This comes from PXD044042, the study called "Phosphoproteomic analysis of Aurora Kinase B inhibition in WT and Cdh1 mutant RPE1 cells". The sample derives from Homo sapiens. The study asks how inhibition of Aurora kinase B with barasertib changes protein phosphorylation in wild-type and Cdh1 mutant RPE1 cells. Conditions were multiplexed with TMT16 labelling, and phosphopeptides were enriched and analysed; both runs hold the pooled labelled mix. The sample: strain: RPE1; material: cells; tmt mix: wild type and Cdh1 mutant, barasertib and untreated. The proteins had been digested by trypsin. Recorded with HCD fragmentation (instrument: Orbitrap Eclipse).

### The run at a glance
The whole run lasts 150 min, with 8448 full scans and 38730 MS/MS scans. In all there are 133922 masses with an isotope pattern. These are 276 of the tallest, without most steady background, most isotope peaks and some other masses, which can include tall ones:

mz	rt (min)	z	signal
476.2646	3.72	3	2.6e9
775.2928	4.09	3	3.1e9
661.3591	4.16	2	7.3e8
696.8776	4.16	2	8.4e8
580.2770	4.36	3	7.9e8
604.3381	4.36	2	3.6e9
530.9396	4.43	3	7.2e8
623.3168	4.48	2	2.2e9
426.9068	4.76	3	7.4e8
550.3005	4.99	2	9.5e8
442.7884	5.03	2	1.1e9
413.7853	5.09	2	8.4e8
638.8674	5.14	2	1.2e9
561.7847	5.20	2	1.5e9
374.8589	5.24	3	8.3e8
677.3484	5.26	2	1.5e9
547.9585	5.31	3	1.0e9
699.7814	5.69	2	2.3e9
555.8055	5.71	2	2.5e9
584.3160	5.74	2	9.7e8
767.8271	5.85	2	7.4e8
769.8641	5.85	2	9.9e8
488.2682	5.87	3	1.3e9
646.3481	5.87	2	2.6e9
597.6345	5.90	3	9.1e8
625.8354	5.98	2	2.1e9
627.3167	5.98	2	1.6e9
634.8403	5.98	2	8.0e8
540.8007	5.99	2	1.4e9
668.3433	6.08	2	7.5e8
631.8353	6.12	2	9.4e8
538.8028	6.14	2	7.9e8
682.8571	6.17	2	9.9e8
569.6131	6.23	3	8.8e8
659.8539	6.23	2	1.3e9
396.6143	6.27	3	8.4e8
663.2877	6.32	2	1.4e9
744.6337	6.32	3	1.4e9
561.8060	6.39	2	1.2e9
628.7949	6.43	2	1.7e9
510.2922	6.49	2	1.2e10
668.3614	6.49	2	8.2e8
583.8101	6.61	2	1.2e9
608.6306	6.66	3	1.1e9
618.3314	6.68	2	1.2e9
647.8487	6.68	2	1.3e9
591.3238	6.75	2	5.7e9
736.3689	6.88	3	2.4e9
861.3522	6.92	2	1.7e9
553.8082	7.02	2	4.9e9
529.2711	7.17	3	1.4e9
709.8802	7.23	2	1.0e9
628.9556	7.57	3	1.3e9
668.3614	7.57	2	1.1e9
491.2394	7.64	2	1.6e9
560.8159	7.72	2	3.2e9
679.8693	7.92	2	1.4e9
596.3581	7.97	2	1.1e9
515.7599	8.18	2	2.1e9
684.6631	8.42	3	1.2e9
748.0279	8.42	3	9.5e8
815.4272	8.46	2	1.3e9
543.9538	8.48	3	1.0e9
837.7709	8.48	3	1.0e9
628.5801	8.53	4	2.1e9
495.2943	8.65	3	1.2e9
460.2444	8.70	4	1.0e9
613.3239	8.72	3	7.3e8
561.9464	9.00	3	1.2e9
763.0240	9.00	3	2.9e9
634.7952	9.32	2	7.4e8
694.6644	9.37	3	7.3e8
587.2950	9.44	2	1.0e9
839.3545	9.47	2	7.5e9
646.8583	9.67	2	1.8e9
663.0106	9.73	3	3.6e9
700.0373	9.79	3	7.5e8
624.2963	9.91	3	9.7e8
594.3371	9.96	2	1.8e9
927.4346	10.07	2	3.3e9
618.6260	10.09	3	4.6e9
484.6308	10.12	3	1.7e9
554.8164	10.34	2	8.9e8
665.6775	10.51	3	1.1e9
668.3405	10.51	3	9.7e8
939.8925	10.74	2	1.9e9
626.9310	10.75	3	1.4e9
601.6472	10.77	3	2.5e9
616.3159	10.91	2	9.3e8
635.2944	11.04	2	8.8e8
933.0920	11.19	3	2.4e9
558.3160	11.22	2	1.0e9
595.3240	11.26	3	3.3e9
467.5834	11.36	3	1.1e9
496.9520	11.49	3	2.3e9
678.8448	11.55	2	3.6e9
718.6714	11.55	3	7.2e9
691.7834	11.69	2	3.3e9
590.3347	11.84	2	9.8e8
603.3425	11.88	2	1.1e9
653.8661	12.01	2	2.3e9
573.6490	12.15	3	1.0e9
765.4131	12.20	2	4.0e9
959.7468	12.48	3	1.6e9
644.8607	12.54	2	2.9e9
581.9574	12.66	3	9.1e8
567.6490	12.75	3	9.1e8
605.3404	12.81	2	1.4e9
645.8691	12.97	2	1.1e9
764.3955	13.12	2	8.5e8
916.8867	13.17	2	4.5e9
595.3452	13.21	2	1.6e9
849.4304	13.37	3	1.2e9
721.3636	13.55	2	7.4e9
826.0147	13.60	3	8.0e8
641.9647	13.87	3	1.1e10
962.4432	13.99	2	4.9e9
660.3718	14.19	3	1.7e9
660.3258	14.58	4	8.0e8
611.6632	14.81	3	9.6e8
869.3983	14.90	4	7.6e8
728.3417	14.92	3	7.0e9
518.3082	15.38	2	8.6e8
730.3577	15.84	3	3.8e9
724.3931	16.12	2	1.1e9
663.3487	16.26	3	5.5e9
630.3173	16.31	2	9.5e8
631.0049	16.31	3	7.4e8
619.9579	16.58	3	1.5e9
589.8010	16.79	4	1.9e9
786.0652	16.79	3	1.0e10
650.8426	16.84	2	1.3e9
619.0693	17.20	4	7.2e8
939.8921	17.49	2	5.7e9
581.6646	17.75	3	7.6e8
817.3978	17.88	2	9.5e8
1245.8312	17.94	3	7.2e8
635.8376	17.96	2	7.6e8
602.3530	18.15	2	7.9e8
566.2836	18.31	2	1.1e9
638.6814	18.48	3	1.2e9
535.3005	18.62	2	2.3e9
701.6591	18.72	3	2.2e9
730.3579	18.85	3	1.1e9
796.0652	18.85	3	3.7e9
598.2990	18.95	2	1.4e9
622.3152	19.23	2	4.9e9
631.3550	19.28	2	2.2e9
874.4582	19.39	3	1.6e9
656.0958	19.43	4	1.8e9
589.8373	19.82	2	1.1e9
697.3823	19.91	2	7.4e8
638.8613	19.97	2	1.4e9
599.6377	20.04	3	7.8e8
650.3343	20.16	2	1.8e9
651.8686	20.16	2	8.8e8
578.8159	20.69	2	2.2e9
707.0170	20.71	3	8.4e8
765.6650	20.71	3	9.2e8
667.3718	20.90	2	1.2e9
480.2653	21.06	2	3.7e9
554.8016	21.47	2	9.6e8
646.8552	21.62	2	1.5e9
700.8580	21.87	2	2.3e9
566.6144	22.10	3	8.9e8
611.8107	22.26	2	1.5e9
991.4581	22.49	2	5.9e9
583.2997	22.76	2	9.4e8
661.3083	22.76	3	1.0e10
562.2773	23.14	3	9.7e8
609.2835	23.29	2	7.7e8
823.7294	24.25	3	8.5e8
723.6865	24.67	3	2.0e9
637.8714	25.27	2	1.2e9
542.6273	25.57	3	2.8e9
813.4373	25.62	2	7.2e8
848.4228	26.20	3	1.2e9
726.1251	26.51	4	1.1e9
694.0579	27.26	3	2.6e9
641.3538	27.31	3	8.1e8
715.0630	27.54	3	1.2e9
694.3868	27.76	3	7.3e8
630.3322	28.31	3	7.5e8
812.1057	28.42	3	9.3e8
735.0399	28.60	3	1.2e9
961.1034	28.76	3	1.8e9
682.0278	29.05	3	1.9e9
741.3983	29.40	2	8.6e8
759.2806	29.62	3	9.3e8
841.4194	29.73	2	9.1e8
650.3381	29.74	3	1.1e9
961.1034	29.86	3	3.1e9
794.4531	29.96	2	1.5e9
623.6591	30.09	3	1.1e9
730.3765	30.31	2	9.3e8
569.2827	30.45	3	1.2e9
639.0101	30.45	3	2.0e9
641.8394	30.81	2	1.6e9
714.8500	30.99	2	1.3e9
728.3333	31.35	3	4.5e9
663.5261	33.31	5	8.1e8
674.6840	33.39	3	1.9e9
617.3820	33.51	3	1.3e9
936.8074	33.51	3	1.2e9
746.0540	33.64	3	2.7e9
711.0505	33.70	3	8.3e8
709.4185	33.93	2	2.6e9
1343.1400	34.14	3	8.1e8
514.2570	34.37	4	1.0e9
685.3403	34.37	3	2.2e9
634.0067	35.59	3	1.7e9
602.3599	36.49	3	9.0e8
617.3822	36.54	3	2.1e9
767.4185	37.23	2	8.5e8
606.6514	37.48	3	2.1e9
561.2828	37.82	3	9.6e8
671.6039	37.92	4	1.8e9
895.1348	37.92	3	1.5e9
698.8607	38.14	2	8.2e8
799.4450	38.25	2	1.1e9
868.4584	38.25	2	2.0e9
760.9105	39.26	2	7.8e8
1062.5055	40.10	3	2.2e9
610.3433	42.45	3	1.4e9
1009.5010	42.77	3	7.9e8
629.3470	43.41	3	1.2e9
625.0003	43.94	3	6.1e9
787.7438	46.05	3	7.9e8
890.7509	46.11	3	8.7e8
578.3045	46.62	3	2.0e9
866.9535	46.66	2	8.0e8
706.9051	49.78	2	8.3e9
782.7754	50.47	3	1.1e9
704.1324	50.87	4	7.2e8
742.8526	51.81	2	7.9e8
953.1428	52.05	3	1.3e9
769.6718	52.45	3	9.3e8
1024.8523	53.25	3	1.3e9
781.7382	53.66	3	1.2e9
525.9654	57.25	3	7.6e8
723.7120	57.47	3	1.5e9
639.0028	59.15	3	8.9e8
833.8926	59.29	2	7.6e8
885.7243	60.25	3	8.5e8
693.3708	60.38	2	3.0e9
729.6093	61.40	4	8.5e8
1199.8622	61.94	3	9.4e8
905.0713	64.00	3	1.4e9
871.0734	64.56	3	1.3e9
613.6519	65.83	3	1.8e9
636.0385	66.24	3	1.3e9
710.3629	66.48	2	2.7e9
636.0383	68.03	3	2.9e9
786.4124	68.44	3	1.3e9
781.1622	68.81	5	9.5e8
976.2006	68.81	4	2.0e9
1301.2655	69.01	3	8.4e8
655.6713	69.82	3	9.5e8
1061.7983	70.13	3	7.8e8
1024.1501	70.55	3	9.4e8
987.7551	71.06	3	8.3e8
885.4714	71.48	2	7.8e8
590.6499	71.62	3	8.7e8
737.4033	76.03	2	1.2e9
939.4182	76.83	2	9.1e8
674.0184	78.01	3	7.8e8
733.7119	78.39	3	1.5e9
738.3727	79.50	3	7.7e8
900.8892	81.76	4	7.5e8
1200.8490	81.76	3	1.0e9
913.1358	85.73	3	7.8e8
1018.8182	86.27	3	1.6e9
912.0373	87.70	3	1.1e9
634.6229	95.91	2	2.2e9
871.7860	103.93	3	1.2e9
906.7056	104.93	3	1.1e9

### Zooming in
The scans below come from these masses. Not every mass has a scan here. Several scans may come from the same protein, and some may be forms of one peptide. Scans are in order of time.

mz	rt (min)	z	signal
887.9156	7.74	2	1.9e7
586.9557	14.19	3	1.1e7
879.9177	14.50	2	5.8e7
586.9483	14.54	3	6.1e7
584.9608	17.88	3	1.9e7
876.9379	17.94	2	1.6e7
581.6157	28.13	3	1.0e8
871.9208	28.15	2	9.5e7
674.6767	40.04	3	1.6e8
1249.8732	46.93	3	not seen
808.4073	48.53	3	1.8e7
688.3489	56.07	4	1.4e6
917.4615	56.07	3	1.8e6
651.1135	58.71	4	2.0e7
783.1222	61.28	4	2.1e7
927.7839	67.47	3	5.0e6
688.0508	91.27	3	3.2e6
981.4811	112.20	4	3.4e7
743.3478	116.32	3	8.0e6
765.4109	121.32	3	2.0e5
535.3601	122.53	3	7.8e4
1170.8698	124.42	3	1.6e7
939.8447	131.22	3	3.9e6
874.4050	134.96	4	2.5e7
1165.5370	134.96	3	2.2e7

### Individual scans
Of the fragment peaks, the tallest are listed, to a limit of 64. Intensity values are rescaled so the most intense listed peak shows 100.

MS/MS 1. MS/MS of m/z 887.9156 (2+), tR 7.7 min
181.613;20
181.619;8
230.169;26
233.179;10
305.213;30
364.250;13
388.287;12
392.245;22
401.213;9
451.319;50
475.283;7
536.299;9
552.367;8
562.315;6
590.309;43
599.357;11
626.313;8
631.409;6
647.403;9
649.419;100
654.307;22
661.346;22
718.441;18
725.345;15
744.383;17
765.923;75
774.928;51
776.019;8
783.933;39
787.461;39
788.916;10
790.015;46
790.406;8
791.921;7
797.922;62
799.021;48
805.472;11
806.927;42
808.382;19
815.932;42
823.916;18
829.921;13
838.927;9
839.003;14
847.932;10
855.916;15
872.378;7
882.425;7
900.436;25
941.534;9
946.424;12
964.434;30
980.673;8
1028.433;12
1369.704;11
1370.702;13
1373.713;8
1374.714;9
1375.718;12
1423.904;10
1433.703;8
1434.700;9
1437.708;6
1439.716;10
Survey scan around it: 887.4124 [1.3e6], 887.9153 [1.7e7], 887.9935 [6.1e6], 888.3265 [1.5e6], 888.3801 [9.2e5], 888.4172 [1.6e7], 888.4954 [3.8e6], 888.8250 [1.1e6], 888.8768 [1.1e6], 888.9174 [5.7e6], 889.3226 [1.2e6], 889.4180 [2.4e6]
Possible peptides: {"[TMTpro]-SM[Oxidation]DAM[Oxidation]SS[Phospho]PTK[TMTpro]": 0.95, "[TMTpro]-SM[Oxidation]DAM[Oxidation]S[Phospho]SPTK[TMTpro]": 0.05}
Ions assigned under the best match:
- y3, 649.419
- y1, 451.319
- b3-CH4SO, 590.309
- cleaved tag, 305.213
- b1, 392.245
- b3, 654.307
- b4-CH4SO, 661.346
- b5-CH4SO, 808.382
- y4-H3PO4, 718.441
- precursor-CH4SO²⁺, 855.916
- b4, 725.345
- a1, 364.250
- b7-H3PO4, 1028.433
- y5-H3PO4, 805.472
- precursor-H3PO4²⁺, 838.927
- y2, 552.367
- a3, 626.313
- b2-CH4SO, 475.283
- b5, 872.378
- y3-H2O, 631.409

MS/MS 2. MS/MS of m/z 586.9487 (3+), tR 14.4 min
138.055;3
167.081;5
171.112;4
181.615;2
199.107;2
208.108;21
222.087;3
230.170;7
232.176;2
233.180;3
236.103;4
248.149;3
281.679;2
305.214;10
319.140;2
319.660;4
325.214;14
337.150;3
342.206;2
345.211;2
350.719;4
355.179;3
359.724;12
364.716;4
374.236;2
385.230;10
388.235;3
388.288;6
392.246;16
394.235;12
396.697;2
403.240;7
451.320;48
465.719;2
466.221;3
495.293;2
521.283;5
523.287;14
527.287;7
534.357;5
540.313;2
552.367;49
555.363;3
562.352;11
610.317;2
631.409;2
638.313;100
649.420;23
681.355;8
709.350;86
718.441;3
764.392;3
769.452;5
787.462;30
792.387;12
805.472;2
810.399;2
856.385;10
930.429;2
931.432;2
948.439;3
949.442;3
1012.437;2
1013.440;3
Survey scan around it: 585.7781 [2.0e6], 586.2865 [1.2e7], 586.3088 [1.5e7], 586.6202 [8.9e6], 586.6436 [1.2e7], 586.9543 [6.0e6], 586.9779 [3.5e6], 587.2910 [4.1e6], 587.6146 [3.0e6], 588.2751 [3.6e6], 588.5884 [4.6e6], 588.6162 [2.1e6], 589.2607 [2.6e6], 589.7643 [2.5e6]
Against scan 1, the neutral mass is about 15.99 Da lighter. Shared peaks include scan 1's b1, y1, y2 and y3. Shifted by that mass: scan 1's b3 to 638.313, b4 to 709.350, b5 to 856.385.
Possible peptides: {"[TMTpro]-SMDAM[Oxidation]SS[Phospho]PTK[TMTpro]": 0.95}
Ions assigned:
- b3, 638.313
- b4, 709.350
- y2, 552.367
- y1, 451.320
- y3, 649.420
- b1, 392.246
- b2, 523.287
- y3²⁺, 325.214
- y4-H3PO4²⁺, 359.724
- b5-CH4SO, 792.387
- b5, 856.385
- cleaved tag, 305.214
- a4, 681.355
- y5-H3PO4²⁺, 403.240
- y2-H2O, 534.357
- int. PT-CO, 171.112
- y4-H3PO4, 718.441
- a3, 610.317
- y3-H2O, 631.409
- y5-H3PO4, 805.472
- b7-H3PO4, 1012.437
- a2, 495.293
- int. PT, 199.107

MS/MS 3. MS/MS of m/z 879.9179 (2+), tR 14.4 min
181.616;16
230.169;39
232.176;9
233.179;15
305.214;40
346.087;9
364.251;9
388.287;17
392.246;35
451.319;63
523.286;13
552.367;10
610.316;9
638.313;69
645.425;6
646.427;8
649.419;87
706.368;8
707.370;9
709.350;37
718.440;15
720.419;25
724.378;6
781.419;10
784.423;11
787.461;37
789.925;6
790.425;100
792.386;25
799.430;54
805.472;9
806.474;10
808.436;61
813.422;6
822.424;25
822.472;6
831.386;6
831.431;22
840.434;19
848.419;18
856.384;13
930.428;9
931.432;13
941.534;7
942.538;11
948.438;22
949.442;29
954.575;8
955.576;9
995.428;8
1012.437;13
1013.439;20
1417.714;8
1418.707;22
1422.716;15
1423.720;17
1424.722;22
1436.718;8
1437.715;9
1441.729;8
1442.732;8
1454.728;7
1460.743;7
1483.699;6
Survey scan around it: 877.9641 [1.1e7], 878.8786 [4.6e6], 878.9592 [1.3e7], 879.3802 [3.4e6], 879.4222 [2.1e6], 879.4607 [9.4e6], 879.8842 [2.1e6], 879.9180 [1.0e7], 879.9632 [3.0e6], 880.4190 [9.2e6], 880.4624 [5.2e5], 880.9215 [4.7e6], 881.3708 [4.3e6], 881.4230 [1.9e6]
The same neutral mass as scan 2, at another charge and at about the same time. Shared peaks include that scan's b1, b2, b3, b4, b5, y1, y2 and y3.
Possible peptides: {"[TMTpro]-SMDAM[Oxidation]SS[Phospho]PTK[TMTpro]": 0.95}
Ions assigned:
- y3, 649.419
- b3, 638.313
- y1, 451.319
- cleaved tag, 305.214
- b4, 709.350
- b1, 392.246
- b5-CH4SO, 792.386
- y4-H3PO4, 718.440
- b2, 523.286
- b5, 856.384
- b7-H3PO4, 1012.437
- y2, 552.367
- y5-H3PO4 iso1, 806.474
- y5-H3PO4, 805.472
- a1, 364.251
- a3, 610.316

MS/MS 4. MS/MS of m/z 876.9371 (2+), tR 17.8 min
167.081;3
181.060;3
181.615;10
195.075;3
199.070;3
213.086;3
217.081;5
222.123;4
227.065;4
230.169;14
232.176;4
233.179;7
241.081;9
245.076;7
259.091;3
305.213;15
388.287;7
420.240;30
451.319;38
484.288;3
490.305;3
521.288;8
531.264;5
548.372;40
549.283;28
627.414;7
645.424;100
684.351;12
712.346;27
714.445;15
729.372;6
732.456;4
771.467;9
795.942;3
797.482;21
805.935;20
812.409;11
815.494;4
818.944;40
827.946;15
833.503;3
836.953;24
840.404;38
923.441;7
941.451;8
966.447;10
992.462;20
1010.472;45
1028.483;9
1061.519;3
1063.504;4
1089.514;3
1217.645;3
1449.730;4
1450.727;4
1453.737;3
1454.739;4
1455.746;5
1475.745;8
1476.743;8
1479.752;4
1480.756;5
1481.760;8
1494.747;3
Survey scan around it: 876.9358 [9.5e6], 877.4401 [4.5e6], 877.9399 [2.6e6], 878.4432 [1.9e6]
Possible peptides: {"[TMTpro]-DEYQTS[Phospho]PPK[TMTpro]": 0.99}
Ions assigned:
- y3, 645.424
- b6-H3PO4, 1010.472
- y2, 548.372
- y1, 451.319
- b4, 840.404
- b1, 420.240
- b2, 549.283
- b3, 712.346
- precursor-H3PO4²⁺, 827.946
- cleaved tag, 305.213
- y4-H3PO4, 714.445
- a3, 684.351
- a4, 812.409
- a2, 521.288
- b5, 941.451
- b5-H2O, 923.441
- y3-H2O, 627.414
- y5-H3PO4, 815.494

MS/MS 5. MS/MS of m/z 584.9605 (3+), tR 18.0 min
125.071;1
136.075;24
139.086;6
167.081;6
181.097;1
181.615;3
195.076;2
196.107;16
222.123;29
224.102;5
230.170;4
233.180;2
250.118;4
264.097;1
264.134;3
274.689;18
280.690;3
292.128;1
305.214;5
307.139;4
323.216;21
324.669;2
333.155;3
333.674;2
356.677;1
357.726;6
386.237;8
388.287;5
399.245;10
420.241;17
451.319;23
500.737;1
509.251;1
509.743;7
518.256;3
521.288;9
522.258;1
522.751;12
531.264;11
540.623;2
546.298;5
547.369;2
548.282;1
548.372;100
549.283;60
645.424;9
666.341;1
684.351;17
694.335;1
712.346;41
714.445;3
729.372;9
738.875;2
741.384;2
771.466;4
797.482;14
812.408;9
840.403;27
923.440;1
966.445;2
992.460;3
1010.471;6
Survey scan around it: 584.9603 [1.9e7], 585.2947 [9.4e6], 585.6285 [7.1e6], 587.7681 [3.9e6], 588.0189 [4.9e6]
The same neutral mass as scan 4, in a different charge state and at about the same time. Shared peaks include that scan's b1, b2, b3, b4, y1, y2 and y3.
Possible peptides: {"[TMTpro]-DEYQTS[Phospho]PPK[TMTpro]": 0.98}
Ions assigned:
- y2, 548.372
- b2, 549.283
- b3, 712.346
- b4, 840.403
- imm(Y), 136.075
- y1, 451.319
- y3²⁺, 323.216
- y2²⁺, 274.689
- b1, 420.241
- a3, 684.351
- y3, 645.424
- a2, 521.288
- a4, 812.408
- y4-H3PO4²⁺, 357.726
- b6-H3PO4, 1010.471
- cleaved tag, 305.214
- int. YQ-CO, 264.134
- y4-H3PO4, 714.445
- b5-H2O, 923.440
- b3-H2O, 694.335
- int. YQ, 292.128

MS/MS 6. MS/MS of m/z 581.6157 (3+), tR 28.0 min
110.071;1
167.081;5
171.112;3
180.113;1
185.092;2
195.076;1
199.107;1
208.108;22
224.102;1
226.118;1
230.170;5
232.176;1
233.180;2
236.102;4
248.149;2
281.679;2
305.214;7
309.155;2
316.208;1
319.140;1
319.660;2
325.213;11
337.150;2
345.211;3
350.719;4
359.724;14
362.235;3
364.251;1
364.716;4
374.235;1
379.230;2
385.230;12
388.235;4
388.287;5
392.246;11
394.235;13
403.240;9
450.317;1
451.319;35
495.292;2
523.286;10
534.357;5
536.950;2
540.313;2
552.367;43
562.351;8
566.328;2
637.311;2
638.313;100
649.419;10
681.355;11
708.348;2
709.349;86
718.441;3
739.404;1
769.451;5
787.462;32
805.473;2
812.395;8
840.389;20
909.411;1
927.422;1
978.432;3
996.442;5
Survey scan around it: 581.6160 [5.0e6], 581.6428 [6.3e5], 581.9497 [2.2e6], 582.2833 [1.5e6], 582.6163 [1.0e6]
Against scan 3, the neutral mass is about 16.00 Da lighter. Shared peaks include scan 3's b1, b2, b3, b4, y1, y2 and y3. Shifted by that mass: scan 3's b5 to 840.389.
Possible peptides: {"[TMTpro]-SMDAMSS[Phospho]PTK[TMTpro]": 0.99}
Ions assigned:
- b3, 638.313
- b4, 709.349
- y2, 552.367
- y1, 451.319
- b5, 840.389
- y4-H3PO4²⁺, 359.724
- b1, 392.246
- a4, 681.355
- y3²⁺, 325.213
- y3, 649.419
- b2, 523.286
- y5-H3PO4²⁺, 403.240
- a5, 812.395
- cleaved tag, 305.214
- b7-H3PO4, 996.442
- y2-H2O, 534.357
- int. PT-CO, 171.112
- y4-H3PO4, 718.441
- y5-H3PO4, 805.473
- a2, 495.292
- b6-H2O, 909.411
- b6, 927.422
- int. PT, 199.107
- a1, 364.251
- y3-H2O²⁺, 316.208

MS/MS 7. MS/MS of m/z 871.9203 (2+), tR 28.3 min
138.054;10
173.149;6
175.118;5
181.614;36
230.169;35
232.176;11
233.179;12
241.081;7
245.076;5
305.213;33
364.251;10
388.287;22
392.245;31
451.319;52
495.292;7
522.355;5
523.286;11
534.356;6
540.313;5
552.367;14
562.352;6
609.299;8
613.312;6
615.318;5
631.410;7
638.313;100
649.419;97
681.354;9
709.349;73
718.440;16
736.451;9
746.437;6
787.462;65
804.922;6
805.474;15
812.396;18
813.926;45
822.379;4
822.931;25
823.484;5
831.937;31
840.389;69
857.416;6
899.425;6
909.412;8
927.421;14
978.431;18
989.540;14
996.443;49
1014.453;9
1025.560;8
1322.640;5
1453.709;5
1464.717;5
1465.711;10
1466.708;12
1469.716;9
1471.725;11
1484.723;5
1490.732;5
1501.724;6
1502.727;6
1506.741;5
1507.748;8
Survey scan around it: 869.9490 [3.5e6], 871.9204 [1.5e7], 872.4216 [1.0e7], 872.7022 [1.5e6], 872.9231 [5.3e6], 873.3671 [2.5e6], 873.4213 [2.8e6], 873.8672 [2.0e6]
Same neutral mass as scan 6, in a different charge state and at about the same time. The peaks in common include that scan's b2, b3, b4, b5, b6, y1, y2 and y3.
Possible peptides: {"[TMTpro]-SMDAMSS[Phospho]PTK[TMTpro]": 0.98}
Ions assigned:
- b3, 638.313
- y3, 649.419
- b4, 709.349
- b5, 840.389
- y1, 451.319
- b7-H3PO4, 996.443
- cleaved tag, 305.213
- b1, 392.245
- precursor-H3PO4²⁺, 822.931
- a5, 812.396
- y4-H3PO4, 718.440
- y5-H3PO4, 805.474
- b6, 927.421
- y2, 552.367
- b2, 523.286
- a1, 364.251
- a4, 681.354
- b6-H2O, 909.412
- a2, 495.292
- y3-H2O, 631.410
- a6, 899.425
- y2-H2O, 534.356
- b5-H2O, 822.379

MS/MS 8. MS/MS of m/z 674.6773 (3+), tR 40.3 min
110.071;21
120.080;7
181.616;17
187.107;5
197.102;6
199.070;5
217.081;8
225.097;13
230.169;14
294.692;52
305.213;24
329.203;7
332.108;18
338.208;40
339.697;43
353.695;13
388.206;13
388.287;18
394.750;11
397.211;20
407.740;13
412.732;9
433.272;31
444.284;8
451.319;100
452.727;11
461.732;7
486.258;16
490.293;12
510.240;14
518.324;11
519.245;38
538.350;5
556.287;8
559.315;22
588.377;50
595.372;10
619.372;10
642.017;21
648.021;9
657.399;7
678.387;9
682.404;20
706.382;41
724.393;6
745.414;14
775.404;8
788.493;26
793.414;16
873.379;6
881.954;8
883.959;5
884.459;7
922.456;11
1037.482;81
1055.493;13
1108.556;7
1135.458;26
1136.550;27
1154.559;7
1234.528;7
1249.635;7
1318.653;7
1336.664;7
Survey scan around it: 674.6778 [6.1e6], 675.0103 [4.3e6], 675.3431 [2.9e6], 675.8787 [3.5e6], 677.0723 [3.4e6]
Possible peptides: {"[TMTpro]-QGS[Phospho]FSEDVISHK[TMTpro]": 0.90, "[TMTpro]-QGSFS[Phospho]EDVISHK[TMTpro]": 0.10}
Ions assigned under the best match:
- y1, 451.319
- b7-H3PO4, 1037.482
- y2²⁺, 294.692
- y2, 588.377
- b4-H3PO4, 706.382
- y3²⁺, 338.208
- b1, 433.272
- b8-H3PO4, 1136.550
- y4, 788.493
- b7, 1135.458
- cleaved tag, 305.213
- b3-H3PO4, 559.315
- imm(H), 110.071
- precursor-H3PO4³⁺, 642.017
- int. SED, 332.108
- b5-H3PO4, 793.414
- int. SH, 225.097
- b2, 490.293
- b6-H3PO4, 922.456
- y4²⁺, 394.750
- y5²⁺, 444.284
- int. SE, 217.081
- imm(F), 120.080
- y3-H2O, 657.399
- b9-H3PO4, 1249.635
- y3-H2O²⁺, 329.203
- b10-H3PO4, 1336.664
- b8, 1234.528
- b5-H2O, 873.379
- int. SH-CO, 197.102
- int. SE-H2O, 199.070

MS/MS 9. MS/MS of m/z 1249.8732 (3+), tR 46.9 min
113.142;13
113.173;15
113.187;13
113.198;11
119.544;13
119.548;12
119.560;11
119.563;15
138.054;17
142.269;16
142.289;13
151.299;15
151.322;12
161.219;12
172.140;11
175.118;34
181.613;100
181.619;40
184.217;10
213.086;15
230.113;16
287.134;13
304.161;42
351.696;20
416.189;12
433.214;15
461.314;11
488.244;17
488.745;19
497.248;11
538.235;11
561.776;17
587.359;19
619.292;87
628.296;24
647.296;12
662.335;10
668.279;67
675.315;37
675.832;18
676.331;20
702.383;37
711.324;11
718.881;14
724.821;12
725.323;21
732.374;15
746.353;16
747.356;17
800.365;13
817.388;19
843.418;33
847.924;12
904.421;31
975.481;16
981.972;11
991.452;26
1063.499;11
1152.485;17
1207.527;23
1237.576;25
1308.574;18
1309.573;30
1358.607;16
Possible peptides: {"[TMTpro]-RGS[Phospho]DASDFDLLETQSAC[Carbamidomethyl]SDTSESSAAGGQGNSR": 0.98}
Ions assigned:
- b9-H3PO4²⁺, 619.292
- b9²⁺, 668.279
- b4-H3PO4, 702.383
- y7, 675.315
- y1, 175.118
- y10, 904.421
- y11, 991.452
- b9-H3PO4, 1237.576
- y13, 1207.527
- b10²⁺ iso1, 725.323
- b4-H3PO4²⁺, 351.696
- b10-H3PO4²⁺ iso1, 676.331
- y9, 817.388
- b7-H3PO4²⁺ iso1, 488.745
- b3-H3PO4, 587.359
- b10-H3PO4²⁺, 675.832
- y14, 1308.574
- b8-H3PO4²⁺, 561.776
- b7-H3PO4²⁺, 488.244
- b7-H3PO4, 975.481
- y8, 746.353
- int. TQ, 230.113
- b11-H3PO4²⁺, 732.374
- y4, 433.214
- int. QSA, 287.134
- b4, 800.365
- y4-NH3, 416.189
- b10²⁺, 724.821
- b1, 461.314

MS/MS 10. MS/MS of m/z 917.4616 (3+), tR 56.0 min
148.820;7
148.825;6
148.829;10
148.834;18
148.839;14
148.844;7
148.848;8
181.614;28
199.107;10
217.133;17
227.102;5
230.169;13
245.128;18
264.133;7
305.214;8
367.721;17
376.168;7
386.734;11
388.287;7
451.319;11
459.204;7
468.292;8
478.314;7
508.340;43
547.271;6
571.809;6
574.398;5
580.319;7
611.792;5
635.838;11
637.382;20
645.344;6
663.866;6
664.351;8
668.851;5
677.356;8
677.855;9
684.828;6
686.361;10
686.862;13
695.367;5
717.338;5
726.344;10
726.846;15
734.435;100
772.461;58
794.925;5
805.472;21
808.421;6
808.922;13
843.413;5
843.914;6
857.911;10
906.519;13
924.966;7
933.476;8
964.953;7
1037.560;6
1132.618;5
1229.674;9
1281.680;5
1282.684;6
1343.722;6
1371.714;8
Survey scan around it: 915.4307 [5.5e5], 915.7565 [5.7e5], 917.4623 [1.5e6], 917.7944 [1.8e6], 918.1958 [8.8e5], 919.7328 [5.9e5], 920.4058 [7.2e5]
Possible peptides: {"[TMTpro]-LRES[Phospho]PGSEQTPFMTAPEGK[TMTpro]": 0.98}
Ions assigned:
- y4, 734.435
- b4-H3PO4, 772.461
- y2, 508.340
- y5, 805.472
- y3, 637.382
- int. PF, 245.128
- int. PF-CO, 217.133
- y4²⁺, 367.721
- b10-H2O²⁺ iso1, 726.846
- y6, 906.519
- b10-H3PO4²⁺ iso1, 686.862
- y1, 451.319
- b4-H3PO4²⁺, 386.734
- b9-H3PO4²⁺, 635.838
- int. TP, 199.107
- b10-H2O²⁺, 726.344
- b10-H3PO4²⁺, 686.361
- cleaved tag, 305.214
- b10-H3PO4, 1371.714
- int. PFM, 376.168
- y9 iso1, 1282.684
- b7-H2O²⁺, 547.271
- b9²⁺, 684.828
- y7, 1037.560
- b8-H3PO4²⁺, 571.809
- b12-H3PO4²⁺, 808.421
- b2, 574.398
- y9, 1281.680
- b8-H2O²⁺, 611.792
- int. PE, 227.102

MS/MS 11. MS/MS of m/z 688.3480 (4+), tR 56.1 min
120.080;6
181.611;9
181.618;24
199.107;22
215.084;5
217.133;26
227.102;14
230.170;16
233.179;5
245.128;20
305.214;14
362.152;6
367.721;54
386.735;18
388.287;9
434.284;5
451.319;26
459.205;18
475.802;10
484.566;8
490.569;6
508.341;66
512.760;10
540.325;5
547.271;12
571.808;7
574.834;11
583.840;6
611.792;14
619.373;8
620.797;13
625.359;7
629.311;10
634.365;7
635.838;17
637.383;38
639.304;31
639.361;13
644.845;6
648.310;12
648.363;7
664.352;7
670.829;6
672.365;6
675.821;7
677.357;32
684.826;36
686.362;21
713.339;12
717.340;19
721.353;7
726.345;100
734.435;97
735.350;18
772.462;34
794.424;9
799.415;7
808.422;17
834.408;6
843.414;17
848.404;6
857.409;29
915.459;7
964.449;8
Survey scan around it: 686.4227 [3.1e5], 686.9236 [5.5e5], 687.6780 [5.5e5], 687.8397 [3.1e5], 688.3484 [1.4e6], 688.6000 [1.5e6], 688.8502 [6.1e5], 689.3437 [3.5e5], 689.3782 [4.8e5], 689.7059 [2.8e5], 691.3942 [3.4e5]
Same neutral mass as scan 10, at another charge and at about the same time. The peaks in common include scan 10's b9²⁺, y1, y2, y3, y4 and y4²⁺.
Possible peptides: {"[TMTpro]-LRES[Phospho]PGSEQTPFMTAPEGK[TMTpro]": 0.99}
Ions assigned:
- b10-H2O²⁺, 726.345
- y4, 734.435
- y2, 508.341
- y4²⁺, 367.721
- y3, 637.383
- b9²⁺, 684.826
- b4-H3PO4, 772.462
- b12²⁺, 857.409
- y1, 451.319
- int. PF-CO, 217.133
- int. TP, 199.107
- b10-H3PO4²⁺, 686.362
- int. PF, 245.128
- b10²⁺, 735.350
- b4-H3PO4²⁺, 386.735
- b9-H3PO4²⁺, 635.838
- b12-H3PO4²⁺, 808.422
- b8-H2O²⁺, 611.792
- int. PE, 227.102
- cleaved tag, 305.214
- b8²⁺, 620.797
- b7-H2O²⁺, 547.271
- b6²⁺, 512.760
- b14-H2O²⁺, 964.449
- y3-H2O, 619.373
- b9-H2O²⁺, 675.821
- b8-H3PO4²⁺, 571.808
- imm(F), 120.080
- b12-H2O²⁺, 848.404

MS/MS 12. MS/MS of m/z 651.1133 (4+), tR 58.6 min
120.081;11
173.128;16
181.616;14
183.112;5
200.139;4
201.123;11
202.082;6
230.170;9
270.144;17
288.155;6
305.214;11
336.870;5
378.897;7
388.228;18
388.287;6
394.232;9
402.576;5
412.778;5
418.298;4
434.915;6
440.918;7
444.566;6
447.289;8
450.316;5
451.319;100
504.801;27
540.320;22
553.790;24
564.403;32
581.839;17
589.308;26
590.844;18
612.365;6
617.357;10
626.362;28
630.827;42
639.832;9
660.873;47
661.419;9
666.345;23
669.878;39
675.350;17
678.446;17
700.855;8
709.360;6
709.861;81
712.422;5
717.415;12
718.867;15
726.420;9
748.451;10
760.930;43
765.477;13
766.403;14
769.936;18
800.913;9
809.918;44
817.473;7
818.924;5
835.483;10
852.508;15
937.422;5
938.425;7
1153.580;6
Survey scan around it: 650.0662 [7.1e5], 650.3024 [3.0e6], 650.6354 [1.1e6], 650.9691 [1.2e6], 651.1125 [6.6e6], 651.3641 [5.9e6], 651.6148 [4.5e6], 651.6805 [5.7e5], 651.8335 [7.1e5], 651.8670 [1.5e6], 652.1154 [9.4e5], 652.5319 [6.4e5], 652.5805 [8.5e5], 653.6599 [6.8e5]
Possible peptides: {"[TMTpro]-SK[TMTpro]S[Phospho]DATASISLSSNLK[TMTpro]": 0.60, "[TMTpro]-S[Phospho]K[TMTpro]SDATASISLSSNLK[TMTpro]": 0.40}
Ions assigned under the best match:
- y1, 451.319
- b8-H2O²⁺, 709.861
- b10-H2O²⁺, 809.918
- b6-H2O²⁺, 630.827
- b8-H3PO4²⁺, 669.878
- y2, 564.403
- b7-H3PO4²⁺, 626.362
- b4-H3PO4²⁺, 504.801
- b5²⁺, 589.308
- b4²⁺, 553.790
- b7-H2O²⁺, 666.345
- b5-H3PO4²⁺, 540.320
- b10-H3PO4²⁺, 769.936
- b6-H3PO4²⁺, 590.844
- int. SIS-H2O, 270.144
- y3, 678.446
- b7²⁺, 675.350
- int. SI-CO, 173.128
- y5, 852.508
- b8²⁺, 718.867
- b9-H2O²⁺, 766.403
- y4, 765.477
- int. SI, 201.123
- cleaved tag, 305.214
- y5-NH3, 835.483
- b6²⁺, 639.832
- b9-H3PO4²⁺, 726.420
- y3-NH3, 661.419
- b3-H3PO4²⁺, 447.289
- int. SIS, 288.155
- int. SN, 202.082
- int. SI-H2O, 183.112
- b10²⁺, 818.924
- b2²⁺, 412.778

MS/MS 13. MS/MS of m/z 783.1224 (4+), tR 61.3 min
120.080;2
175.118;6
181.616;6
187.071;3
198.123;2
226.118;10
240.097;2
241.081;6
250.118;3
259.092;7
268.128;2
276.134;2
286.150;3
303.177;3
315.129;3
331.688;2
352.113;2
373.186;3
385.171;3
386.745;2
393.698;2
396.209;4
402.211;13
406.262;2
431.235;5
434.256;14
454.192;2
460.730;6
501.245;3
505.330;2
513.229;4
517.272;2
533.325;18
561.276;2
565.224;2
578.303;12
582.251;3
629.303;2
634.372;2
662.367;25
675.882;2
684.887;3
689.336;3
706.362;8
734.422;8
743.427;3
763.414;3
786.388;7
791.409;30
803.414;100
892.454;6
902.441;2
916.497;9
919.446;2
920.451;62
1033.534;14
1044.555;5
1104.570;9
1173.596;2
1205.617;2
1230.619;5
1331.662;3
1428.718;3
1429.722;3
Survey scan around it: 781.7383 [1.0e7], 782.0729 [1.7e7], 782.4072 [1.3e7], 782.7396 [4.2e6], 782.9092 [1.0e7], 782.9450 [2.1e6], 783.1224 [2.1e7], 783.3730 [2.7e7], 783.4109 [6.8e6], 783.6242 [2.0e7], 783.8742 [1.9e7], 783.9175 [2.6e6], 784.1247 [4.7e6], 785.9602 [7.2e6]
Possible peptides: {"[TMTpro]-EVEEELATSGGQS[Phospho]PTGEQIPQFQQR": 0.75, "[TMTpro]-EVEEELATS[Phospho]GGQSPTGEQIPQFQQR": 0.20}
Ions assigned under the best match:
- y6, 803.414
- b5, 920.451
- b4, 791.409
- b3, 662.367
- b2, 533.325
- b1, 434.256
- b6, 1033.534
- y6²⁺, 402.211
- y4, 578.303
- int. PQ, 226.118
- b7, 1104.570
- y7, 916.497
- y5, 706.362
- int. EE, 259.092
- y6-NH3, 786.388
- int. EE-H2O, 241.081
- y1, 175.118
- a5, 892.454
- y8, 1044.555
- y3, 431.235
- y10, 1230.619
- int. PTGEQ, 513.229
- y2, 303.177
- int. PQF, 373.186
- int. PQFQ, 501.245
- y5-NH3, 689.336
- int. GEQ, 315.129
- int. GE, 187.071
- y2-NH3, 286.150
- y12 iso1, 1429.722
- int. PTGE, 385.171
- y11, 1331.662
- a4, 763.414
- y12, 1428.718
- y6-NH3²⁺, 393.698
- b5-H2O, 902.441
- int. QF, 276.134
- a2, 505.330
- int. PQ-CO, 198.123
- a1, 406.262
- y9, 1173.596
- y4-NH3, 561.276
- a3, 634.372
- b8, 1205.617
- imm(F), 120.080
- int. PQFQQ, 629.303

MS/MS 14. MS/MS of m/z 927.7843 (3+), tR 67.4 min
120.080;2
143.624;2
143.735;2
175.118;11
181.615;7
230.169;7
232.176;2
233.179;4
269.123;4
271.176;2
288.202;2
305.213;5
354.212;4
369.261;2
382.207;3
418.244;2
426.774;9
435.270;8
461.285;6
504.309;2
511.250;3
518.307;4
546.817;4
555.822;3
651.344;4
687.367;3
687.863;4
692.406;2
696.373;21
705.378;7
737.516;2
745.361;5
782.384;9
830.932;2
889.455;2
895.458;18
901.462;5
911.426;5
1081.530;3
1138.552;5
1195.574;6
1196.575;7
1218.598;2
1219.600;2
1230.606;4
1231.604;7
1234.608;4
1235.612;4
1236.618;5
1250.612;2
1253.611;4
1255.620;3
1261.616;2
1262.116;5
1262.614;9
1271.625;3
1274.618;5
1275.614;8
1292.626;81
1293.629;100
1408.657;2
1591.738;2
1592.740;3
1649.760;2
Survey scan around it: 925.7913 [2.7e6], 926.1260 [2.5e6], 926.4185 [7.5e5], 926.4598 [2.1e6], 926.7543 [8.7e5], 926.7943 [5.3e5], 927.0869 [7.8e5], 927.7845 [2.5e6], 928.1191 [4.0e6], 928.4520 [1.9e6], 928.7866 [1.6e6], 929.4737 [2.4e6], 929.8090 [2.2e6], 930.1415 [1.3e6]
Possible peptides: {"[TMTpro]-K[TMTpro]DS[Phospho]NGPSDPGGGIEMSEFIR": 0.99}
Ions assigned:
- y12 iso1, 1293.629
- y12, 1292.626
- b8-H3PO4²⁺, 696.373
- y1, 175.118
- b2²⁺, 426.774
- y6, 782.384
- y3, 435.270
- y11 iso1, 1196.575
- b3-H3PO4²⁺, 461.285
- y11, 1195.574
- y12-H2O, 1274.618
- y7, 911.426
- y10, 1138.552
- b8²⁺, 745.361
- cleaved tag, 305.213
- b4-H3PO4²⁺, 518.307
- b5-H3PO4²⁺, 546.817
- int. NGP, 269.123
- y5, 651.344
- int. PGGGIE, 511.250
- y9, 1081.530
- int. PGGGI, 382.207
- y15 iso1, 1592.740
- y2-NH3, 271.176
- y15, 1591.738
- y3-NH3, 418.244
- y2, 288.202
- b1, 737.516
- imm(F), 120.080
- b1²⁺, 369.261

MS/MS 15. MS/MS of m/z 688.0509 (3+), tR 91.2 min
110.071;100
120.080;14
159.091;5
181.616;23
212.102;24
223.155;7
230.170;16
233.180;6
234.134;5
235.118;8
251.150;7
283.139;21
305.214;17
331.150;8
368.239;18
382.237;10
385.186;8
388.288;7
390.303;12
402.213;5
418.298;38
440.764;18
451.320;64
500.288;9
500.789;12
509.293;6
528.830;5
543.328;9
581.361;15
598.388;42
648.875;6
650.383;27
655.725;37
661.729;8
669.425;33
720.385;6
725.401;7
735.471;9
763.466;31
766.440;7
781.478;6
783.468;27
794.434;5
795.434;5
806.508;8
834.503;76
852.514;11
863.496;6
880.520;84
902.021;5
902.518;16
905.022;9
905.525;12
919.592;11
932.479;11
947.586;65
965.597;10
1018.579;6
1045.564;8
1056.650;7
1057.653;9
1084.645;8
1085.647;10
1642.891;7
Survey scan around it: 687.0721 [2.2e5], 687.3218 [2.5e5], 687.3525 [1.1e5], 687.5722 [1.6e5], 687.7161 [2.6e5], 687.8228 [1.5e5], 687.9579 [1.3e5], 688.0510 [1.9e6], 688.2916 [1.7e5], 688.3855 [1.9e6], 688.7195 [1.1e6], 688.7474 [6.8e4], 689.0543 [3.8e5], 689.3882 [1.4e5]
Possible peptides: {"[TMTpro]-LYS[Phospho]LALHPNAFK[TMTpro]": 0.99}
Ions assigned:
- imm(H), 110.071
- y5, 880.520
- b5-H3PO4, 834.503
- b6-H3PO4, 947.586
- y1, 451.320
- y2, 598.388
- b1, 418.298
- y3, 669.425
- b4-H3PO4, 763.466
- y4, 783.468
- b3-H3PO4, 650.383
- int. PN, 212.102
- int. PNA, 283.139
- y5²⁺, 440.764
- cleaved tag, 305.214
- b2, 581.361
- imm(F), 120.080
- a1, 390.303
- b5, 932.479
- b7-H3PO4 iso1, 1085.647
- b7-H3PO4, 1084.645
- b6, 1045.564
- int. HP, 235.118
- int. LH-CO, 223.155
- int. LH, 251.150
- y4-NH3, 766.440
- y6²⁺, 509.293
- y5-NH3, 863.496

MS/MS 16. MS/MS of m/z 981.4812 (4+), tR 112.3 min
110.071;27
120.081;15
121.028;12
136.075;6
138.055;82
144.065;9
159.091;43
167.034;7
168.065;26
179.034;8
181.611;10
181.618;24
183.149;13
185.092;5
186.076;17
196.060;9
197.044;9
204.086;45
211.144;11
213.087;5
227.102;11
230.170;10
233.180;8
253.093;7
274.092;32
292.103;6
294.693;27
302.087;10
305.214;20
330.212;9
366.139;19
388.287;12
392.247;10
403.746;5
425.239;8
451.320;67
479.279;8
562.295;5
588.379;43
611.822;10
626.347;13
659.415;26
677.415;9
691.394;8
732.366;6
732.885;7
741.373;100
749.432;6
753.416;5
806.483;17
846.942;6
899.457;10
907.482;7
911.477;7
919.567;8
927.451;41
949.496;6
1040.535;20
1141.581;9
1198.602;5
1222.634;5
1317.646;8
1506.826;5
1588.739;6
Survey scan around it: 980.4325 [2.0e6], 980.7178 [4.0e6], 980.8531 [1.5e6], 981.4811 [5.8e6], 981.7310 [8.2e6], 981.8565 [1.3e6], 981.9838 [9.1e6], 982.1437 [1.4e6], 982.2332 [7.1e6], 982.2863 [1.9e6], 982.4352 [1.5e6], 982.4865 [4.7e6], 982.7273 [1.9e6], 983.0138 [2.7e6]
Possible peptides: {"[TMTpro]-SSFDWLTGSSTDPLVDHTS[Phospho]PSSDSLLFAHK[TMTpro]": 0.70, "[TMTpro]-SSFDWLTGSSTDPLVDHT[Phospho]SPSSDSLLFAHK[TMTpro]": 0.15, "[TMTpro]-SSFDWLTGS[Phospho]STDPLVDHTSPSSDSLLFAHK[TMTpro]": 0.05, "something else": 0.10}
Ions assigned under the best match:
- b4, 741.373
- y1, 451.320
- imm(W), 159.091
- y2, 588.379
- b5, 927.451
- y2²⁺, 294.693
- imm(H), 110.071
- y3, 659.415
- b6, 1040.535
- cleaved tag, 305.214
- y4, 806.483
- imm(F), 120.081
- b3, 626.347
- int. PL-CO, 183.149
- int. PL, 211.144
- b1, 392.247
- a5, 899.457
- y3²⁺, 330.212
- b7, 1141.581
- int. DPLV, 425.239
- b2, 479.279
- y5, 919.567
- int. DH, 253.093
- b12, 1588.739
- y4²⁺, 403.746
- y11²⁺, 753.416
- b8, 1198.602
- int. DP, 213.087
- int. PS, 185.092
- int. PLVDH, 562.295

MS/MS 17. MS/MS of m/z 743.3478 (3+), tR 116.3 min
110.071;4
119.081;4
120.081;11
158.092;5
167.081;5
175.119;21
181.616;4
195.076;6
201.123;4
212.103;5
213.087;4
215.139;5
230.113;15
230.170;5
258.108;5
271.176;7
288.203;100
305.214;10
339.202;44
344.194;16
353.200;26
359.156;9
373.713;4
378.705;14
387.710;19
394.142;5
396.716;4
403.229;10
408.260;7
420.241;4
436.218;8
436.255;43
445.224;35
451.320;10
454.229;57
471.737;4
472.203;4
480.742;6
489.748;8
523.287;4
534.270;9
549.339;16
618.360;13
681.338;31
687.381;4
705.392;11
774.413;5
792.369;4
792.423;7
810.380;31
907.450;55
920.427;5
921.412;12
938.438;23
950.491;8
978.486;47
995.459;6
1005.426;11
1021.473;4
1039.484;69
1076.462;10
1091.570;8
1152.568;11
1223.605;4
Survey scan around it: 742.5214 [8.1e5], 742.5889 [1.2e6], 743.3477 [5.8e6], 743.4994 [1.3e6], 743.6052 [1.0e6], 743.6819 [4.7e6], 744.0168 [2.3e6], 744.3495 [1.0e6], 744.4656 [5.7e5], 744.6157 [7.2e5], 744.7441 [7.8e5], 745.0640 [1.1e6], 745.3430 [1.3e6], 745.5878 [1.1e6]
Possible peptides: {"[TMTpro]-MLS[Phospho]SSDAITQEFMDLR": 0.75, "[TMTpro]-MLSS[Phospho]SDAITQEFMDLR": 0.20}
Ions assigned under the best match:
- y2, 288.203
- y8, 1039.484
- b6-H3PO4, 907.450
- b7-H3PO4, 978.486
- b1, 436.255
- y5, 681.338
- y6, 810.380
- y7, 938.438
- y1, 175.119
- b2, 549.339
- int. TQ, 230.113
- b3-H3PO4, 618.360
- y7-NH3, 921.412
- b6, 1005.426
- b4-H3PO4, 705.392
- y9, 1152.568
- imm(F), 120.081
- b7, 1076.462
- y3, 403.229
- cleaved tag, 305.214
- y4, 534.270
- int. TQE, 359.156
- b8-H3PO4, 1091.570
- b5-H3PO4, 792.423
- y2-NH3, 271.176
- a1, 408.260
- int. FMD, 394.142
- int. IT, 215.139
- int. TQ-H2O, 212.103
- y7-H2O, 920.427
- int. QE, 258.108
- y1-NH3, 158.092
- y6-H2O, 792.369
- y10, 1223.605
- y8-H2O, 1021.473

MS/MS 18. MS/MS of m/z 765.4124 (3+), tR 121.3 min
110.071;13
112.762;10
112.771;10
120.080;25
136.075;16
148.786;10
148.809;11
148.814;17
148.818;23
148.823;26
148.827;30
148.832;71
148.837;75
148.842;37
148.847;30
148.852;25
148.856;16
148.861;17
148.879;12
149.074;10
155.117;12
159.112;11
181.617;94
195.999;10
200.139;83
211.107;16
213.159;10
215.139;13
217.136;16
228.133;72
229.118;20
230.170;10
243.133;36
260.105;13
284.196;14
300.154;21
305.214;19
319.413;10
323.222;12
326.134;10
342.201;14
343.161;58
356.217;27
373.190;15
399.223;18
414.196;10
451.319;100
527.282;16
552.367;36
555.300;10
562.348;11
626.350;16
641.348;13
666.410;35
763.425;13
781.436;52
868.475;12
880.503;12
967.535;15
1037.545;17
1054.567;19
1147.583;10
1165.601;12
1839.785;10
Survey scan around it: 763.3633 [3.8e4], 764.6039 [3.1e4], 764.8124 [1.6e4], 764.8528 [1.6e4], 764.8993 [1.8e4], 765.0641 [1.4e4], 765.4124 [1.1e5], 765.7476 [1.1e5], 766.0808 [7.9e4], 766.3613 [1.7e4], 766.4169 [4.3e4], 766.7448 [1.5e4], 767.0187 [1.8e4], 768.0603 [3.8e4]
Possible peptides: {"NLDLAVLELMQSSVDNTK[TMTpro]": 0.99}
Ions assigned:
- y1, 451.319
- a2, 200.139
- b2, 228.133
- b3, 343.161
- y4, 781.436
- y2, 552.367
- y3, 666.410
- int. LEL, 356.217
- int. DLA, 300.154
- cleaved tag, 305.214
- y7, 1054.567
- int. DLAV, 399.223
- y7-NH3, 1037.545
- b5, 527.282
- b2-NH3, 211.107
- b6, 626.350
- int. LMQ, 373.190
- y6, 967.535
- int. LAV, 284.196
- int. LDL, 342.201
- y4-H2O, 763.425
- y5, 880.503
- b8, 868.475
- y8-NH3, 1165.601
- b3-NH3, 326.134

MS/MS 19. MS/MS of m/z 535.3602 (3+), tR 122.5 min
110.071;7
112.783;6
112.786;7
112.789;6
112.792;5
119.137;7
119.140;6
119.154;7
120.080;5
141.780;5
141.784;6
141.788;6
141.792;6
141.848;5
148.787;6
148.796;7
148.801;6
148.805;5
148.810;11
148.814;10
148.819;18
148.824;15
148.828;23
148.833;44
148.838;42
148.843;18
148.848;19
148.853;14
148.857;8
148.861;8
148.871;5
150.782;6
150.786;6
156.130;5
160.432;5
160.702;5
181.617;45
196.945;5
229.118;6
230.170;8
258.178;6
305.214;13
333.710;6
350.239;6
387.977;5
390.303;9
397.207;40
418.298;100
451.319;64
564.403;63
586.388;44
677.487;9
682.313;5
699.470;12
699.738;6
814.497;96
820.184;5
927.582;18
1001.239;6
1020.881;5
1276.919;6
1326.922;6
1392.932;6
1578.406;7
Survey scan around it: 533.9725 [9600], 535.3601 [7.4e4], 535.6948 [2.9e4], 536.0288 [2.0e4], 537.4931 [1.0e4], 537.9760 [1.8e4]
Possible peptides: {"[TMTpro]-IPALDLLIK[TMTpro]": 0.99}
Ions assigned:
- b1, 418.298
- b5, 814.497
- y1, 451.319
- y2, 564.403
- b3, 586.388
- int. PALD, 397.207
- b6, 927.582
- cleaved tag, 305.214
- b4, 699.470
- y3, 677.487
- a1, 390.303
- int. LD, 229.118

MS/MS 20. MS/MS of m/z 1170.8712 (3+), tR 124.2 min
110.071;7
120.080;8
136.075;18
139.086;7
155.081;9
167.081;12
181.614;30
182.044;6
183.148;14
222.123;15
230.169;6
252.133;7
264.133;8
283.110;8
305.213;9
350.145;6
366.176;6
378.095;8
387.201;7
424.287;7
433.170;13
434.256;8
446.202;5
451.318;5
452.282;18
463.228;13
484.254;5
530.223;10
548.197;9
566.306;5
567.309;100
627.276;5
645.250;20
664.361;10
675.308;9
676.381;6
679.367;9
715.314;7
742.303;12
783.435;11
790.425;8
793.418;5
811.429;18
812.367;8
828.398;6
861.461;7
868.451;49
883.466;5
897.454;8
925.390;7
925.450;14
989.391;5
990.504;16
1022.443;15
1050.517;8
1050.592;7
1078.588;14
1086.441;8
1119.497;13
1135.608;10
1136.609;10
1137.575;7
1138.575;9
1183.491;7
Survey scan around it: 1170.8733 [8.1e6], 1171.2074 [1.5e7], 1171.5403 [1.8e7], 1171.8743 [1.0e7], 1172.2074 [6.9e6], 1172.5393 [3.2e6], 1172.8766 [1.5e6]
Possible peptides: {"[TMTpro]-FDPFGPIGTS[Phospho]PPGPNPDHLPPPGYDDM[Oxidation]YL": 0.80, "[TMTpro]-FDPFGPIGT[Phospho]SPPGPNPDHLPPPGYDDM[Oxidation]YL": 0.05}
Ions assigned under the best match:
- b2, 567.309
- b5, 868.451
- int. PPGYDD, 645.250
- imm(Y), 136.075
- b4, 811.429
- b1, 452.282
- y9-CH4SO, 1022.443
- b7, 1078.588
- int. PGYD, 433.170
- y10-CH4SO, 1119.497
- int. PDHL, 463.228
- a4, 783.435
- int. PPGYD, 530.223
- b8 iso1, 1136.609
- b8, 1135.608
- b3, 664.361
- int. PGYDD, 548.197
- cleaved tag, 305.213
- y9, 1086.441
- int. DDM[Oxidation], 378.095
- imm(F), 120.080
- imm(H), 110.071
- y10, 1183.491
- a1, 424.287
- int. PPG, 252.133
- a7, 1050.592
- y8-CH4SO, 925.390
- int. DHL, 366.176
- int. PDH, 350.145
- y8, 989.391
- int. PPPGYD, 627.276
- b4-H2O, 793.418

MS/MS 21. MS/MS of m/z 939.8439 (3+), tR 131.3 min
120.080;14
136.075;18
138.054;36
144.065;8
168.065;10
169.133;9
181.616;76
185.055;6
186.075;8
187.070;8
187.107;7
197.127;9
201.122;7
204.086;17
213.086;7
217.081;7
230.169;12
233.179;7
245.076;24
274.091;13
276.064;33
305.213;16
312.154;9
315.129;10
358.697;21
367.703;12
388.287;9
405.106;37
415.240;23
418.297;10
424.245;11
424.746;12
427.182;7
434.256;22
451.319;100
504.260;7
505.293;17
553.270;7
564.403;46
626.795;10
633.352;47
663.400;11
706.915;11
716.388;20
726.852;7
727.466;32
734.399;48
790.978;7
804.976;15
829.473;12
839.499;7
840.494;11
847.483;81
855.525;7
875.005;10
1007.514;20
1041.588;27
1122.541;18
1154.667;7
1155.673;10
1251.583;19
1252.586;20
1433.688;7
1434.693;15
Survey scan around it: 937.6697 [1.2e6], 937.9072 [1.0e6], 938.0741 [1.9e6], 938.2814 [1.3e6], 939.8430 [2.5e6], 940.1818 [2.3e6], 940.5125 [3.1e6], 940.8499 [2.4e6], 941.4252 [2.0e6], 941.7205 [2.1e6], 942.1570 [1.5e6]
Possible peptides: {"[TMTpro]-EAQTLC[Carbamidomethyl]DELSVLIGEQYLK[TMTpro]": 0.99}
Ions assigned:
- y1, 451.319
- b5, 847.483
- b4, 734.399
- b3, 633.352
- y2, 564.403
- int. C[Carbamidomethyl]DE, 405.106
- int. C[Carbamidomethyl]D, 276.064
- y3, 727.466
- y6, 1041.588
- int. DE, 245.076
- b1, 434.256
- b4-H2O, 716.388
- b6, 1007.514
- b8 iso1, 1252.586
- b8, 1251.583
- b7, 1122.541
- imm(Y), 136.075
- b2, 505.293
- cleaved tag, 305.213
- b5-H2O, 829.473
- int. GEQ, 315.129
- y7 iso1, 1155.673
- int. GE, 187.070
- b10-H2O, 1433.688
- int. DE-CO, 217.081
- y4, 855.525
- y7, 1154.667
- int. SV, 187.107
- int. LS, 201.122

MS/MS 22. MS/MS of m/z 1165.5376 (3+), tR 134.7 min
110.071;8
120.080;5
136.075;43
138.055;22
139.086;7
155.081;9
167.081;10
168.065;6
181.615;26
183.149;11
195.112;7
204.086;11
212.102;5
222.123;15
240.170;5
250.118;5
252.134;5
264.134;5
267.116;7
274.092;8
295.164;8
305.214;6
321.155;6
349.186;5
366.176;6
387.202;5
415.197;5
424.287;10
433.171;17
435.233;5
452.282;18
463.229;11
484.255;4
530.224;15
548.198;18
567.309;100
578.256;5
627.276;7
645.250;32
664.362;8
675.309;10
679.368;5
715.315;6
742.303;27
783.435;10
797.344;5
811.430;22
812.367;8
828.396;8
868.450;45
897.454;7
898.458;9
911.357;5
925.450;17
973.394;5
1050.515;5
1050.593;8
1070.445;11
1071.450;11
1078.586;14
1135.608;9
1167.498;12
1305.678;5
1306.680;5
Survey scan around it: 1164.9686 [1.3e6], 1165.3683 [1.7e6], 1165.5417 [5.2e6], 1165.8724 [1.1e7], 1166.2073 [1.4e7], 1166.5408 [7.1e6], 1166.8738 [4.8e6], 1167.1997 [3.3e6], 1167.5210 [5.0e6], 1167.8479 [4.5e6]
Possible peptides: {"[TMTpro]-FDPFGPIGTS[Phospho]PPGPNPDHLPPPGYDDMYL": 0.80, "[TMTpro]-FDPFGPIGT[Phospho]SPPGPNPDHLPPPGYDDMYL": 0.10}
Ions assigned under the best match:
- b2, 567.309
- b5, 868.450
- imm(Y), 136.075
- int. PPGYDD, 645.250
- b4, 811.430
- int. PGYDD, 548.198
- b1, 452.282
- int. PGYD, 433.171
- int. PPGYD, 530.224
- b7, 1078.586
- y10, 1167.498
- int. PDHL, 463.229
- y9 iso1, 1071.450
- y9, 1070.445
- a4, 783.435
- a1, 424.287
- int. GP, 155.081
- b8, 1135.608
- y2, 295.164
- b3, 664.362
- imm(H), 110.071
- a7, 1050.593
- int. PPPGYD, 627.276
- int. PP, 195.112
- int. DHL, 366.176
- cleaved tag, 305.214
- imm(F), 120.080
- int. PGPNPD, 578.256
- b10-H3PO4 iso1, 1306.680
- int. PPGY, 415.197
- b10-H3PO4, 1305.678
- int. PPGP, 349.186
- y8, 973.394
- int. PPG, 252.134
- int. PN, 212.102

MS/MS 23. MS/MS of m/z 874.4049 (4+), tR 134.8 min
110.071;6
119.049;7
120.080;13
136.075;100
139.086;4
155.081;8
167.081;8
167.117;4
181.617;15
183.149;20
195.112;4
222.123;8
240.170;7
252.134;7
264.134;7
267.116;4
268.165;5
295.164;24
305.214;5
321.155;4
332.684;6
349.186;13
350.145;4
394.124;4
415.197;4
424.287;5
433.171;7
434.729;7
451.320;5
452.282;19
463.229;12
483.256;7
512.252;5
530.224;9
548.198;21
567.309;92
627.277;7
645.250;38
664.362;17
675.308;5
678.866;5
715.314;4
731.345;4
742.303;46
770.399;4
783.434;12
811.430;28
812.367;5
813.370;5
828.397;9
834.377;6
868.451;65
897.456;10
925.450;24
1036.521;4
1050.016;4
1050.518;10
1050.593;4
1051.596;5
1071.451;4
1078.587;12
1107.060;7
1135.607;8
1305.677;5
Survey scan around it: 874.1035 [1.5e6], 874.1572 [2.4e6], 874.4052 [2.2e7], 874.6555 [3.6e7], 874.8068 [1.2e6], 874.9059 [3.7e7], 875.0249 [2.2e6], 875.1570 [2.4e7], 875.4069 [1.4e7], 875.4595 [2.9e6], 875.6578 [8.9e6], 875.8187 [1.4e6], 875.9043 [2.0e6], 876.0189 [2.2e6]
Possible peptides: {"[TMTpro]-FDPFGPIGTS[Phospho]PPGPNPDHLPPPGYDDMYL": 0.60, "[TMTpro]-FDPFGPIGTSPPGPNPDHLPPPGY[Phospho]DDMYL": 0.20, "[TMTpro]-FDPFGPIGT[Phospho]SPPGPNPDHLPPPGYDDMYL": 0.10}
Ions assigned under the best match:
- imm(Y), 136.075
- b2, 567.309
- b5, 868.451
- int. PPGYDD, 645.250
- b4, 811.430
- y2, 295.164
- int. PGYDD, 548.198
- b1, 452.282
- b3, 664.362
- imm(F), 120.080
- int. PPGP, 349.186
- a4, 783.434
- int. PDHL, 463.229
- b7, 1078.587
- int. PPGYD, 530.224
- int. GP, 155.081
- b8, 1135.607
- int. PGYD, 433.171
- int. PPPGYD, 627.277
- int. PPG, 252.134
- imm(H), 110.071
- b10-H3PO4, 1305.677
- int. PPPGY, 512.252
- a7 iso1, 1051.596
- a1, 424.287
- cleaved tag, 305.214
- int. GPI, 268.165
- int. YDD, 394.124
- a7, 1050.593
- int. PDH, 350.145
- int. PPGY, 415.197
- int. PP-CO, 167.117
- int. PP, 195.112

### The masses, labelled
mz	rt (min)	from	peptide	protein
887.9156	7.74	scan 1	[TMTpro]-SM[Oxidation]DAM[Oxidation]SS[Phospho]PTK[TMTpro] (site uncertain)	MACF1
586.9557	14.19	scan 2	[TMTpro]-SMDAM[Oxidation]SS[Phospho]PTK[TMTpro]	MACF1
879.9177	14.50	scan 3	[TMTpro]-SMDAM[Oxidation]SS[Phospho]PTK[TMTpro]	MACF1
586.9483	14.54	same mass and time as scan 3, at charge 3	[TMTpro]-SMDAM[Oxidation]SS[Phospho]PTK[TMTpro]	MACF1
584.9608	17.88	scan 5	[TMTpro]-DEYQTS[Phospho]PPK[TMTpro]	MACF1
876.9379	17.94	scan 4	[TMTpro]-DEYQTS[Phospho]PPK[TMTpro]	MACF1
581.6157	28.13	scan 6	[TMTpro]-SMDAMSS[Phospho]PTK[TMTpro]	MACF1
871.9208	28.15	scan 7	[TMTpro]-SMDAMSS[Phospho]PTK[TMTpro]	MACF1
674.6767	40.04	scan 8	[TMTpro]-QGS[Phospho]FSEDVISHK[TMTpro] (site uncertain)	MACF1
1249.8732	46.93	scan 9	[TMTpro]-RGS[Phospho]DASDFDLLETQSAC[Carbamidomethyl]SDTSESSAAGGQGNSR	MACF1
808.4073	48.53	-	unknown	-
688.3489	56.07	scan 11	[TMTpro]-LRES[Phospho]PGSEQTPFMTAPEGK[TMTpro]	MACF1
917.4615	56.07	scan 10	[TMTpro]-LRES[Phospho]PGSEQTPFMTAPEGK[TMTpro]	MACF1
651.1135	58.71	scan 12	[TMTpro]-SK[TMTpro]S[Phospho]DATASISLSSNLK[TMTpro] (site uncertain)	PI4KB
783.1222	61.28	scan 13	[TMTpro]-EVEEELATSGGQS[Phospho]PTGEQIPQFQQR (site uncertain)	MACF1
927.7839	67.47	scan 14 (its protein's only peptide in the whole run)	[TMTpro]-K[TMTpro]DS[Phospho]NGPSDPGGGIEMSEFIR	PCNX1 (rests on one peptide)
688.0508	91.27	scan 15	[TMTpro]-LYS[Phospho]LALHPNAFK[TMTpro]	PRKDC
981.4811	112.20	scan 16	[TMTpro]-SSFDWLTGSSTDPLVDHTS[Phospho]PSSDSLLFAHK[TMTpro] (site uncertain)	PRKDC
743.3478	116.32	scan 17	[TMTpro]-MLS[Phospho]SSDAITQEFMDLR (site uncertain)	MACF1
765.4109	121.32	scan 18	NLDLAVLELMQSSVDNTK[TMTpro]	PRKDC
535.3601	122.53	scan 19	[TMTpro]-IPALDLLIK[TMTpro]	PRKDC
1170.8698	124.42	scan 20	[TMTpro]-FDPFGPIGTS[Phospho]PPGPNPDHLPPPGYDDM[Oxidation]YL (site uncertain)	PSMF1
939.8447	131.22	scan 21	[TMTpro]-EAQTLC[Carbamidomethyl]DELSVLIGEQYLK[TMTpro]	MACF1
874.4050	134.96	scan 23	[TMTpro]-FDPFGPIGTS[Phospho]PPGPNPDHLPPPGYDDMYL (site uncertain)	PSMF1
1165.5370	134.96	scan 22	[TMTpro]-FDPFGPIGTS[Phospho]PPGPNPDHLPPPGYDDMYL (site uncertain)	PSMF1

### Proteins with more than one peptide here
- Scans 1, 2, 3, 4, 5, 6, 7, 8, 9, 10, 11, 13, 17 and 21: 8 peptides of Microtubule-actin cross-linking factor 1, isoforms 1/2/3/4/5 (MACF1, Q9UPN3). These scans cover residues 1374-1389, 2001-2009, 3328-3346, 3925-3936, 4490-4499, 4747-4765, 5580-5604 and 7328-7360 of its 7388 residues.
- Scans 15, 16, 18 and 19: 4 peptides of DNA-dependent protein kinase catalytic subunit (PRKDC, P78527). These scans cover residues 125-133, 1063-1074, 1574-1591 and 2654-2683 of its 4128 residues.